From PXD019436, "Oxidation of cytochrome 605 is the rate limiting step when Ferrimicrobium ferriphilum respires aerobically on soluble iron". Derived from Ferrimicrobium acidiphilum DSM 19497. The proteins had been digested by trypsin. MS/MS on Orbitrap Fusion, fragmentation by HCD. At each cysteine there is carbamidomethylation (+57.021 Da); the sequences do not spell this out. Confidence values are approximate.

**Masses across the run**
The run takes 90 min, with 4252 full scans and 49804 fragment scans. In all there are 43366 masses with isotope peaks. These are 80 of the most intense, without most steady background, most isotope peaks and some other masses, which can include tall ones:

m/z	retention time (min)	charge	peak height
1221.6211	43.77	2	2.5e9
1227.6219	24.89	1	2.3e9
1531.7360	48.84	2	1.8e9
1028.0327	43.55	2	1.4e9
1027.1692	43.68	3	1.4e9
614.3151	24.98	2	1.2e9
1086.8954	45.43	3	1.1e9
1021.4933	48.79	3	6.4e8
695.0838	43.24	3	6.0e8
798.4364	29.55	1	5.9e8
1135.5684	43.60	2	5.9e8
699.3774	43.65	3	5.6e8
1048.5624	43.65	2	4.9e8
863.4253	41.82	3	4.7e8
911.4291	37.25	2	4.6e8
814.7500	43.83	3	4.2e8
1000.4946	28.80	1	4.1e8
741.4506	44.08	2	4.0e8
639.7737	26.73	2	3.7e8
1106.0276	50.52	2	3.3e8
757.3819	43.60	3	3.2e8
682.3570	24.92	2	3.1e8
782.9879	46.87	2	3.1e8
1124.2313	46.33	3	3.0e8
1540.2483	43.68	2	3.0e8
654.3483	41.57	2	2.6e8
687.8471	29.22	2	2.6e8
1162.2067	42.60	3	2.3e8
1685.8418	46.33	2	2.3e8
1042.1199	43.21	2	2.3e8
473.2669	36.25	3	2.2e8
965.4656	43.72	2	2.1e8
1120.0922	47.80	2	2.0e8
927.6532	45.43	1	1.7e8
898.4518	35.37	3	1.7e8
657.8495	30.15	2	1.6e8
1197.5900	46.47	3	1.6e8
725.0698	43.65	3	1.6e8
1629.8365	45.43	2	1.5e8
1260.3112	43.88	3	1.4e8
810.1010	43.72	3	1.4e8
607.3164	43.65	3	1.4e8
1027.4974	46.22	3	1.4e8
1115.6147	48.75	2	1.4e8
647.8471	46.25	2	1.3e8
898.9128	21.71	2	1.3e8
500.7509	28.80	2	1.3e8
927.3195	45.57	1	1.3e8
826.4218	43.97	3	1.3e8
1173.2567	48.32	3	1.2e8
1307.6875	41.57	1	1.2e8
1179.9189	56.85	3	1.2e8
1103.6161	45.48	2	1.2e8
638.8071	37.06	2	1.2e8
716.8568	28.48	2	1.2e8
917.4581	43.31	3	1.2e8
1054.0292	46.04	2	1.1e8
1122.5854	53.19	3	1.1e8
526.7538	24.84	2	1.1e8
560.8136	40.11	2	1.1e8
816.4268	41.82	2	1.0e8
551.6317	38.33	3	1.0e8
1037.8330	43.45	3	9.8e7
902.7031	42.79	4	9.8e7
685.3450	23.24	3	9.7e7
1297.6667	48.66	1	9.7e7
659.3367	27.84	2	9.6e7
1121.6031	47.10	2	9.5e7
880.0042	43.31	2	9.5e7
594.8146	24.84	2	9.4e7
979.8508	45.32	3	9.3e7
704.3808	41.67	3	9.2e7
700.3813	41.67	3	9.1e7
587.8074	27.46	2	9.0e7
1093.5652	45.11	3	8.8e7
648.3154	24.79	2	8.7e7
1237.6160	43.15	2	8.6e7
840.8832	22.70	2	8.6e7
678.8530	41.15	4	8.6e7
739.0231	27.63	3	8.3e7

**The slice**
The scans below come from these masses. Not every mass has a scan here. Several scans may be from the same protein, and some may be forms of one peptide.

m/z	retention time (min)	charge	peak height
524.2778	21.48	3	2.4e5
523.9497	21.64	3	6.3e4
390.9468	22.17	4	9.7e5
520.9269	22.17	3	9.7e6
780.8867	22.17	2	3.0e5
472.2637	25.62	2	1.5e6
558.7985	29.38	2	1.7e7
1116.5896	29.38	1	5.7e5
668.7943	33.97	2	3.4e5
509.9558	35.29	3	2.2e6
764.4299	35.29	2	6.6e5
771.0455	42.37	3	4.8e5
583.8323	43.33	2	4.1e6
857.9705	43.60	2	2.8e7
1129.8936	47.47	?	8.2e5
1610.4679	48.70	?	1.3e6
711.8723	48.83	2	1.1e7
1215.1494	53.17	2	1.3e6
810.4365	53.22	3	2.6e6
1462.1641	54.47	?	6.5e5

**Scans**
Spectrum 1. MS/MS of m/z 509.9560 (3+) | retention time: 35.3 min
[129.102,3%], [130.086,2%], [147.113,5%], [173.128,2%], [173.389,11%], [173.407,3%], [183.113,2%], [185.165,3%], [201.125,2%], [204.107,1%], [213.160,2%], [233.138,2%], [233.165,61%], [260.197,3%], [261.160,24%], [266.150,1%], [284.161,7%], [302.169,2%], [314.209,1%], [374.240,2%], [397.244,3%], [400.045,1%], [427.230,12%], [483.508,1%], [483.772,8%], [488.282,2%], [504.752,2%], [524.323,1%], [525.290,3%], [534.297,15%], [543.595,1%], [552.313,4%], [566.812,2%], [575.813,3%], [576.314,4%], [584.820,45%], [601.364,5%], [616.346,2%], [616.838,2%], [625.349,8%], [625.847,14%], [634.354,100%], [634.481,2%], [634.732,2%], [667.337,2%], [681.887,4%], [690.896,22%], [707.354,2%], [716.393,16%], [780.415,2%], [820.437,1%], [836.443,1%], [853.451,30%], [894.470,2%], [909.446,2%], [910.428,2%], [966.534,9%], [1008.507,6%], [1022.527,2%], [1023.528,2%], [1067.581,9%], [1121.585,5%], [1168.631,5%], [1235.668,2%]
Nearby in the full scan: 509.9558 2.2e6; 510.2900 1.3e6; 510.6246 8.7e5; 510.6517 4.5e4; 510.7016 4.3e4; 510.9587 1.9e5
Assignment: FLVTTLHDLNNLK, 99%
Fragment annotation:
mz,ion
147.11,y1
260.20,y2
374.24,y3
488.28,y4
601.36,y5
716.39,y6
853.45,y7
427.23,y7^2
966.53,y8
483.77,y8^2
1067.58,y9
534.30,y9^2
1168.63,y10
584.82,y10^2
634.35,y11^2
690.90,y12^2
261.16,b2
129.10,y1-18
130.09,y1-17
525.29,y9-18^2
575.81,y10-18^2
625.35,y11-18^2
681.89,y12-18^2
233.17,a2
173.13,VT-28 internal
183.11,VT-18 internal
185.17,LV-28 internal
201.13,VT internal
213.16,LV internal
284.16,VTT-18 internal
302.17,VTT internal
314.21,LVT internal
576.31,y10-18^2 iso1

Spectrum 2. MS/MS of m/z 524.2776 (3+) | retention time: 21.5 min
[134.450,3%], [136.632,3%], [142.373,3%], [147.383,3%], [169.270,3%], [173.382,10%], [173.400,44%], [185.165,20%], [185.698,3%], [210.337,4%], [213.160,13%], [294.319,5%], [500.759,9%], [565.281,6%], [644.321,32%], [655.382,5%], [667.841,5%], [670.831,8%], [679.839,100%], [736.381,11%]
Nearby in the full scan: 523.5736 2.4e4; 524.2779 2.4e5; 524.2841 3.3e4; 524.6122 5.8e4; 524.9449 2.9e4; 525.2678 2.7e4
Assignment: VLAGTQ[Deamidated]SPEAGEVRR, 90%
Fragment annotation:
mz,ion
500.76,y9^2
565.28,y10^2
644.32,y12^2
679.84,y13^2
736.38,y14^2
213.16,b2
670.83,y13-18^2
185.17,a2

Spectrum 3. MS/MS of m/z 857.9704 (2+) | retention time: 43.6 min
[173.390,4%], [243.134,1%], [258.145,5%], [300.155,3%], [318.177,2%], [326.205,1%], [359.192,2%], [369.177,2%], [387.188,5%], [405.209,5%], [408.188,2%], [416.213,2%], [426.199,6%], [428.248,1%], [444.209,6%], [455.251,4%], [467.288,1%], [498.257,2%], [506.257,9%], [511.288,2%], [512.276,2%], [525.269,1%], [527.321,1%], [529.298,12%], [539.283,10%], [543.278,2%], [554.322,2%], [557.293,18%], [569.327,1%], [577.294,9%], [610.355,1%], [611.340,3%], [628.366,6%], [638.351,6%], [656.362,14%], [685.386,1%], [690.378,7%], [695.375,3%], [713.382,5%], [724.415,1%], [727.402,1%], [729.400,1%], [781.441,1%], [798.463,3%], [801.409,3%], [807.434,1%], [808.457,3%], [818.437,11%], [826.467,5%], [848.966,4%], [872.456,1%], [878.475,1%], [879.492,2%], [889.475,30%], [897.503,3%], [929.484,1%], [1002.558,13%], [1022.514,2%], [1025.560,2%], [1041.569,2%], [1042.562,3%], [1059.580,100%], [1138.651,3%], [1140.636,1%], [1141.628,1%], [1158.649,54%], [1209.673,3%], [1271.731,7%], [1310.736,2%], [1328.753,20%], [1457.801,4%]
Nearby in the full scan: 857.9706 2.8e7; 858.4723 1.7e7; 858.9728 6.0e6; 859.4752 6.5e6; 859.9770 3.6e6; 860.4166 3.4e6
Assignment: SGLEGLVGLAQLATSGNK, 99%
Fragment annotation:
mz,ion
318.18,y3
405.21,y4
506.26,y5
577.29,y6
690.38,y7
818.44,y8
889.48,y9
1002.56,y10
1059.58,y11
1158.65,y12
1271.73,y13
1328.75,y14
1457.80,y15
729.40,y15^2
258.15,b3
387.19,b4
444.21,b5
557.29,b6
656.36,b7
713.38,b8
826.47,b9
897.50,b10
1025.56,b11
1138.65,b12
1209.67,b13
1310.74,b14
801.41,y8-17
872.46,y9-17
1041.57,y11-18
1042.56,y11-17
1140.64,y12-18
1141.63,y12-17
369.18,b4-18
426.20,b5-18
539.28,b6-18
638.35,b7-18
695.38,b8-18
808.46,b9-18
879.49,b10-18
359.19,a4
416.21,a5
529.30,a6
628.37,a7
685.39,a8
848.97,precursor-18^2
243.13,LE internal
300.16,GLE internal

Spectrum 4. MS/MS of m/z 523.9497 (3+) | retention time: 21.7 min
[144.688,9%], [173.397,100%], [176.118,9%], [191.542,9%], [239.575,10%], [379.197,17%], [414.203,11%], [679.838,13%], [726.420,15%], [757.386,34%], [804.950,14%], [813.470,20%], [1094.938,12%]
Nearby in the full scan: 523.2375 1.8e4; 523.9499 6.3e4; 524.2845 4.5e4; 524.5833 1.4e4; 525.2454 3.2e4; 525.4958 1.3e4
Assignment: RVLAGTQSPEAGEVR, 60%
Fragment annotation:
mz,ion
757.39,y7
379.20,y7^2
726.42,b7
813.47,b8
414.20,y8-17^2

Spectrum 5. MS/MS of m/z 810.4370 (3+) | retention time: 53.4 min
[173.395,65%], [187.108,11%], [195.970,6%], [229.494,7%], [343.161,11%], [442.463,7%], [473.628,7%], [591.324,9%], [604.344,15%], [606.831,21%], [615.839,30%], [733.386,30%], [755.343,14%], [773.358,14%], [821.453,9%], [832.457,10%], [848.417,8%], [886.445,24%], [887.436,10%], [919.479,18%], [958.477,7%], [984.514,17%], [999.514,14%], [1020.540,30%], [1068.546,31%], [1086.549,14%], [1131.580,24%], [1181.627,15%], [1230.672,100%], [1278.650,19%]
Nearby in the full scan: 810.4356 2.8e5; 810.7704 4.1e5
Assignment: DPSLGATMILSIPLTSVESTLQR, 90%
Fragment annotation:
mz,ion
604.34,y5
733.39,y6
832.46,y7
919.48,y8
1020.54,y9
1230.67,y11
615.84,y11^2
773.36,b8
886.45,b9
999.51,b10
1086.55,b11
606.83,y11-18^2
755.34,b8-18
1068.55,b11-18
1181.63,b12-18
187.11,SV internal
Probable second peptide in the scan: DVQFFYNLYVANK, 2+, precursor 810.91. Ions: b3 343.16, y7 821.45, y8 984.51, y9 1131.58, y10 1278.65

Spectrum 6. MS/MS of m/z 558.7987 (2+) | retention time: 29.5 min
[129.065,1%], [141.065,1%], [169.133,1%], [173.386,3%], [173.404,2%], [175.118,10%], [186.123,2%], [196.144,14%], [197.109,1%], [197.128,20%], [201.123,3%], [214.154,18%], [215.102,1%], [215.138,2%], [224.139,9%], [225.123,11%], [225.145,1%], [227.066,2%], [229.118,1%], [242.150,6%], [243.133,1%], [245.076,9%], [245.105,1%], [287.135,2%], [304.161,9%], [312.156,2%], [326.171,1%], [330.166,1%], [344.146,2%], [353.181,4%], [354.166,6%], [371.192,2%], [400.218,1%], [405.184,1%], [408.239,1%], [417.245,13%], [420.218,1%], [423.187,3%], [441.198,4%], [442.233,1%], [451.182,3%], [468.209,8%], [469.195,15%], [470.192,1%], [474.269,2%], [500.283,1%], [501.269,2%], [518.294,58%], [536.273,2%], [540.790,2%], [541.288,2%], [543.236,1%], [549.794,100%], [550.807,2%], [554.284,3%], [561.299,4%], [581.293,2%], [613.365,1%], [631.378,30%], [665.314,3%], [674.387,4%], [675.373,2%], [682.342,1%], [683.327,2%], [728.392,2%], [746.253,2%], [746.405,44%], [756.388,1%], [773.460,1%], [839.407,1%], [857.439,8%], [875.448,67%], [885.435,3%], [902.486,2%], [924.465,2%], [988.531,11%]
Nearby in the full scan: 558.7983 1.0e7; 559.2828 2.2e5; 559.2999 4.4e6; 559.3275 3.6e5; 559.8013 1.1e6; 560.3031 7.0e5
Assignment: QLEDITLER, 99%
Fragment annotation:
mz,ion
175.12,y1
304.16,y2
417.25,y3
518.29,y4
631.38,y5
746.41,y6
875.45,y7
988.53,y8
242.15,b2
371.19,b3
287.14,y2-17
400.22,y3-17
500.28,y4-18
501.27,y4-17
613.37,y5-18
728.39,y6-18
857.44,y7-18
224.14,b2-18
225.12,b2-17
353.18,b3-18
354.17,b3-17
468.21,b4-18
469.20,b4-17
581.29,b5-18
682.34,b6-18
683.33,b6-17
924.47,b8-18
214.15,a2
549.79,precursor-18^2
197.13,IT-18 internal
201.12,DI-28 internal
215.14,IT internal
227.07,ED-18 internal
229.12,DI internal
243.13,LE internal
245.08,ED internal
312.16,DIT-18 internal
330.17,DIT internal
225.15,b2-18 iso1

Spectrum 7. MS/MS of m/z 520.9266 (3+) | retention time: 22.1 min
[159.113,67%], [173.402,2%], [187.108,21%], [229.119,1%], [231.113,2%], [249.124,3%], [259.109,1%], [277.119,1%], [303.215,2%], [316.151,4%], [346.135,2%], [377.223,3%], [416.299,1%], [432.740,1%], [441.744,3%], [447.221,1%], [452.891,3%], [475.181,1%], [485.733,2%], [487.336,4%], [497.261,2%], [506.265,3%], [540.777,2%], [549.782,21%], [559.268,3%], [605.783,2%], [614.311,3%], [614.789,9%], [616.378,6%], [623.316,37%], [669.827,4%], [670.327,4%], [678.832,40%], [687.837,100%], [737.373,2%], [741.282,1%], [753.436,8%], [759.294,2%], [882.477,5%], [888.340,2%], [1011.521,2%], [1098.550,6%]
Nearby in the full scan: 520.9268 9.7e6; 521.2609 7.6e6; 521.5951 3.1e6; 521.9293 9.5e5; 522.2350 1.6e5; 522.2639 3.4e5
Assignment: SVEFSEEHEALRK, 99%
Fragment annotation:
mz,ion
303.22,y2
416.30,y3
487.34,y4
616.38,y5
753.44,y6
377.22,y6^2
882.48,y7
441.74,y7^2
1011.52,y8
506.27,y8^2
1098.55,y9
549.78,y9^2
623.32,y10^2
687.84,y11^2
737.37,y12^2
187.11,b2
316.15,b3
432.74,y7-18^2
497.26,y8-18^2
540.78,y9-18^2
614.31,y10-18^2
678.83,y11-18^2
159.11,a2
229.12,VE internal
249.12,EF-28 internal
259.11,EF-18 internal
277.12,EF internal

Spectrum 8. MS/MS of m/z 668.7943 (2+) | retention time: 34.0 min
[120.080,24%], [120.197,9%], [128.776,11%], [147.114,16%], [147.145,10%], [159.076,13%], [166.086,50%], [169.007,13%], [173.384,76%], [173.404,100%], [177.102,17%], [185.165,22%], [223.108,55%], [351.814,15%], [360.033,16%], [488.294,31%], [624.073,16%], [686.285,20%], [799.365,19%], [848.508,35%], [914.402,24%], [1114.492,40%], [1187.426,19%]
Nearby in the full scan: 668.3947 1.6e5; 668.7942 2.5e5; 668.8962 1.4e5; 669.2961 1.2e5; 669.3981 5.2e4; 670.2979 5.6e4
Assignment: ADTFNHLDAEGF, 90%
Fragment annotation:
mz,ion
166.09,y1
223.11,y2
686.29,b6
799.37,b7
914.40,b8
1114.49,b10
159.08,a2
120.08,imm. F

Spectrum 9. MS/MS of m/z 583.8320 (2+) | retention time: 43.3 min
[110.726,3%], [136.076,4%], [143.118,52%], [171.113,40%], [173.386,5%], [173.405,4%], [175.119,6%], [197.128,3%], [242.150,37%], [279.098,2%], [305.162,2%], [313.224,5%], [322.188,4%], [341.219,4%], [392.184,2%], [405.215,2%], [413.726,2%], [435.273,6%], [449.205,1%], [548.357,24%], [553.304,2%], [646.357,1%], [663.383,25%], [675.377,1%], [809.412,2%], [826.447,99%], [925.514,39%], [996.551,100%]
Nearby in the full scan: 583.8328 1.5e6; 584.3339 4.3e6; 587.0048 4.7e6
Assignment: AVAVYDLLFR, 99%
Fragment annotation:
mz,ion
175.12,y1
322.19,y2
435.27,y3
548.36,y4
663.38,y5
826.45,y6
413.73,y6^2
925.51,y7
996.55,y8
171.11,b2
242.15,b3
341.22,b4
305.16,y2-17
646.36,y5-17
809.41,y6-17
405.22,y6-17^2
143.12,a2
313.22,a4
279.10,YD internal
392.18,YDL internal
449.21,AVYD internal
136.08,imm. Y

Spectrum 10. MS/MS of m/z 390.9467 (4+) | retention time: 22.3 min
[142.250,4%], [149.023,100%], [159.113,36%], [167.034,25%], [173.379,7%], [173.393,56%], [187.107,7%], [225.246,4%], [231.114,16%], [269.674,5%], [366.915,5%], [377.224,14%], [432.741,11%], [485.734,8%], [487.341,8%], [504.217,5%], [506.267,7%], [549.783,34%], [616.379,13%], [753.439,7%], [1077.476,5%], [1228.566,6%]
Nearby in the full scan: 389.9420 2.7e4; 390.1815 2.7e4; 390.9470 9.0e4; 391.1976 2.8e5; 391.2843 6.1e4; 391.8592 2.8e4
The same neutral mass as scan 7, at another charge and at about the same time. The peaks in common include that scan's b2, y4, y5, y6, y6^2, y8^2 and y9^2.
Assignment: SVEFSEEHEALRK, 99%
Fragment annotation:
mz,ion
487.34,y4
616.38,y5
753.44,y6
377.22,y6^2
506.27,y8^2
549.78,y9^2
187.11,b2
432.74,y7-18^2
159.11,a2

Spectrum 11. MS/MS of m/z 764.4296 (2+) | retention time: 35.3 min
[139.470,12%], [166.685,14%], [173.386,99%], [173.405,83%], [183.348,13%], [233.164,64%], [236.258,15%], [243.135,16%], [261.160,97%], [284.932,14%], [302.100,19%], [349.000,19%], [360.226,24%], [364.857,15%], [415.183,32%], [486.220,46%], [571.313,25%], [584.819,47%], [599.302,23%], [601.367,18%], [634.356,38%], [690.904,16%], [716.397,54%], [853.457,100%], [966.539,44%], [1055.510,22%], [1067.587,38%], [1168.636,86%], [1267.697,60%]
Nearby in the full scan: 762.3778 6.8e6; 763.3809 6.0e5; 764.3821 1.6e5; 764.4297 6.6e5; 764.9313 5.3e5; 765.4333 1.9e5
The same neutral mass as scan 1, at another charge and at about the same time. The peaks in common include that scan's y6, y7, y8, y9, y10, y10^2, y11^2 and y12^2.
Assignment: FLVTTLHDLNNLK, 99%
Fragment annotation:
mz,ion
601.37,y5
716.40,y6
853.46,y7
966.54,y8
1067.59,y9
1168.64,y10
584.82,y10^2
1267.70,y11
634.36,y11^2
690.90,y12^2
261.16,b2
360.23,b3
233.16,a2

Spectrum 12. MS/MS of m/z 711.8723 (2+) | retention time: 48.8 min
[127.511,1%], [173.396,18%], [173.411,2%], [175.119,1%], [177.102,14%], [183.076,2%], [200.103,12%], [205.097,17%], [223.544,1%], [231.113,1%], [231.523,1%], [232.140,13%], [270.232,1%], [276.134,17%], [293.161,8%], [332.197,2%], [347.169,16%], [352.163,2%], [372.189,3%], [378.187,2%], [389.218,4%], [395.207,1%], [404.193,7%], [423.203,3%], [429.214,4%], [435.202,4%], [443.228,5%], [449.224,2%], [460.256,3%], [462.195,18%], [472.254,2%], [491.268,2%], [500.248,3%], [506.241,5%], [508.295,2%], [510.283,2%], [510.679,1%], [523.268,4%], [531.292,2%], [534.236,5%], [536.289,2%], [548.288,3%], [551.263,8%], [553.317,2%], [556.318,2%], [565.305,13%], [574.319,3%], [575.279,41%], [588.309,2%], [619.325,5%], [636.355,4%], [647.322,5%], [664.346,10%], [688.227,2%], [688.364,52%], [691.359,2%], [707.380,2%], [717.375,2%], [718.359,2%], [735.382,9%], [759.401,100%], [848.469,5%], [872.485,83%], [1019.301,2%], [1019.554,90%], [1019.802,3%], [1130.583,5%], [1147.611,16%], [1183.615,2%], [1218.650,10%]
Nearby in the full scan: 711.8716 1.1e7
Assignment: GFAQFLAILDDGR, 99%
Fragment annotation:
mz,ion
175.12,y1
232.14,y2
347.17,y3
462.20,y4
575.28,y5
688.36,y6
759.40,y7
872.49,y8
1019.55,y9
510.28,y9^2
1147.61,y10
1218.65,y11
205.10,b2
276.13,b3
404.19,b4
551.26,b5
664.35,b6
735.38,b7
848.47,b8
1130.58,y10-17
565.31,y10-18^2
534.24,b5-17
647.32,b6-17
717.38,b7-18
718.36,b7-17
177.10,a2
523.27,a5
636.36,a6
200.10,AQ internal
332.20,FLA internal
389.22,QFL internal
460.26,AQFL internal

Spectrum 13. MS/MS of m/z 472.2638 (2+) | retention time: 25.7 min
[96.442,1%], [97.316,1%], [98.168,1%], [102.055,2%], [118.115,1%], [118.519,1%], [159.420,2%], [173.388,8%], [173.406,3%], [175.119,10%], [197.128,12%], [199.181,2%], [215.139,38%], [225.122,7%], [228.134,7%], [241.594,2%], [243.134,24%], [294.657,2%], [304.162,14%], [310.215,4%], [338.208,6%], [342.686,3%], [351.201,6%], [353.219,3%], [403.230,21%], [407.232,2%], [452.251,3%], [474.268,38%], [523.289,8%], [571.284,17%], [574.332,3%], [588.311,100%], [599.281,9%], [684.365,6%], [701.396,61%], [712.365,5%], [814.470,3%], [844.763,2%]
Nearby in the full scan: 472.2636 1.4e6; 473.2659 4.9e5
Assignment: ELINAVER, 99%
Fragment annotation:
mz,ion
175.12,y1
304.16,y2
403.23,y3
474.27,y4
588.31,y5
294.66,y5^2
701.40,y6
351.20,y6^2
814.47,y7
243.13,b2
571.28,y5-17
684.37,y6-17
342.69,y6-17^2
225.12,b2-18
338.21,b3-18
452.25,b4-18
523.29,b5-18
102.06,a1
215.14,a2
228.13,IN internal

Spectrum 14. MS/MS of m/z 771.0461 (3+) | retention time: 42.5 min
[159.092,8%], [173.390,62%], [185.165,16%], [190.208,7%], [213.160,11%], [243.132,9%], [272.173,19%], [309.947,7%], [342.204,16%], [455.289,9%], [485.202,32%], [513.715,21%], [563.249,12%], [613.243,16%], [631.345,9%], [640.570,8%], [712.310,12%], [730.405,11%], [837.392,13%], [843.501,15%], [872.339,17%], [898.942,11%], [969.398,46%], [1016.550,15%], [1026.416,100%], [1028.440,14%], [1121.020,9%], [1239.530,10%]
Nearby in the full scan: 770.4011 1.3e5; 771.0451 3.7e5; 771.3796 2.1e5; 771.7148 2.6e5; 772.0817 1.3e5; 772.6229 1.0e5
Assignment: VLELFQIQTNVGPCVDCYR, 99%
Fragment annotation:
mz,ion
613.24,y4
712.31,y5
872.34,y6
969.40,y7
485.20,y7^2
1026.42,y8
513.72,y8^2
563.25,y9^2
1239.53,y10
213.16,b2
342.20,b3
455.29,b4
843.50,b7
185.17,a2

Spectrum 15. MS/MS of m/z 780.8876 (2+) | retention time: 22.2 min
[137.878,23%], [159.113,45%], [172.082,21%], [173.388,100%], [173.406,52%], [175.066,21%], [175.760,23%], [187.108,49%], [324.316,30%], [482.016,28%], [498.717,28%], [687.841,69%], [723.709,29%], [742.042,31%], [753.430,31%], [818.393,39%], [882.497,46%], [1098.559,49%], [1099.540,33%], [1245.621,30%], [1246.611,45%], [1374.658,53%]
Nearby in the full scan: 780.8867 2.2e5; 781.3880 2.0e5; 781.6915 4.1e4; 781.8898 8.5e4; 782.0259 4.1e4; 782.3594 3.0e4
Same neutral mass as scan 7, in a different charge state and at about the same time. Shared peaks include scan 7's b2, y6, y9 and y11^2.
Assignment: SVEFSEEHEALRK, 90%
Fragment annotation:
mz,ion
753.43,y6
1098.56,y9
1245.62,y10
1374.66,y11
687.84,y11^2
187.11,b2
159.11,a2

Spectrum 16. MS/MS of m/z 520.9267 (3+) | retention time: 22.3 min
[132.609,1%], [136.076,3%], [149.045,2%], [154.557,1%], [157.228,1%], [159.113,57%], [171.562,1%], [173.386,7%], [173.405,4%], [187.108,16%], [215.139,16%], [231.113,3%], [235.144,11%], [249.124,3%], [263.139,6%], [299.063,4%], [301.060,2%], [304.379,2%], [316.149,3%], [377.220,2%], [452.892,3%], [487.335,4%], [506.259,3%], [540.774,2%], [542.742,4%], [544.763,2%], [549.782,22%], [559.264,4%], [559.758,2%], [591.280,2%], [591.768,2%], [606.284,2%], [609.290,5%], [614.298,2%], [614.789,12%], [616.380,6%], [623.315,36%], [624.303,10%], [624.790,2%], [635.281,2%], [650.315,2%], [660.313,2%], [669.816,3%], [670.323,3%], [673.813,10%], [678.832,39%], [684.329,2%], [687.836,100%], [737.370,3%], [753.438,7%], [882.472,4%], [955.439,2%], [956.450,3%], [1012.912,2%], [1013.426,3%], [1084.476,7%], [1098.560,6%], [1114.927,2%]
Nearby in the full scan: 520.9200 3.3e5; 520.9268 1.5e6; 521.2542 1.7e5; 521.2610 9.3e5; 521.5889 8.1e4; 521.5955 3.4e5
Same precursor as scan 7 and at about the same time. Recurring here: that scan's y6^2, y7, y8^2, y9, y9^2, y10^2, y11^2 and y12^2.
Assignment: SVEFSEEHEALRK, 99%
Fragment annotation:
mz,ion
487.34,y4
616.38,y5
753.44,y6
377.22,y6^2
882.47,y7
506.26,y8^2
1098.56,y9
549.78,y9^2
623.32,y10^2
687.84,y11^2
737.37,y12^2
187.11,b2
316.15,b3
540.77,y9-18^2
678.83,y11-18^2
159.11,a2

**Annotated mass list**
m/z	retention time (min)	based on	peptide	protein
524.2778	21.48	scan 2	VLAGTQ[Deamidated]SPEAGEVRR	yjjK
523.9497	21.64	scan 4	RVLAGTQSPEAGEVR (uncertain)	yjjK, if the peptide is right
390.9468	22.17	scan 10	SVEFSEEHEALRK	mmgC1
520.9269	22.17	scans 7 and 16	SVEFSEEHEALRK	mmgC1
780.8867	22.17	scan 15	SVEFSEEHEALRK	mmgC1
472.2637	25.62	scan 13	ELINAVER	bacD
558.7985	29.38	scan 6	QLEDITLER	argG
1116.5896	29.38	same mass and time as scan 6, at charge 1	QLEDITLER	argG
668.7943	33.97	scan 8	ADTFNHLDAEGF	argG
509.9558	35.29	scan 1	FLVTTLHDLNNLK	bacD
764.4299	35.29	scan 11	FLVTTLHDLNNLK	bacD
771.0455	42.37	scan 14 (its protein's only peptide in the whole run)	VLELFQIQTNVGPCVDCYR	ANTAR domain protein (A0A0D8FQD6) (rests on one peptide)
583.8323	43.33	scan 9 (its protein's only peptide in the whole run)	AVAVYDLLFR	mshA1 (rests on one peptide)
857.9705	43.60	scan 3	SGLEGLVGLAQLATSGNK	Uncharacterized protein (A0A0D8FT46)
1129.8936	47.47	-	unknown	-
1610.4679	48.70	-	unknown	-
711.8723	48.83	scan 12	GFAQFLAILDDGR	mmgC1
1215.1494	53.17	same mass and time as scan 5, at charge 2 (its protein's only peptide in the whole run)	DPSLGATMILSIPLTSVESTLQR	tcrY (rests on one peptide)
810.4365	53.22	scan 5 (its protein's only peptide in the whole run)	DPSLGATMILSIPLTSVESTLQR	tcrY (rests on one peptide)
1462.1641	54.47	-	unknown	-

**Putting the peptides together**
- Scans 1, 11 and 13: 2 peptides of Alanine-anticapsin ligase BacD (bacD, A0A0D8FU56). These scans cover residues 122-134 and 244-251 of its 404 residues.
- Scans 6 and 8: 2 peptides of Argininosuccinate synthase (argG, A0A0D8FSV4). These scans cover residues 282-290 and 366-377 of its 397 residues.
- Scans 7, 10, 12, 15 and 16: 2 peptides of Acyl-CoA dehydrogenase (mmgC1, A0A0D8FYY9). These scans cover residues 2-14 and 228-240 of its 379 residues.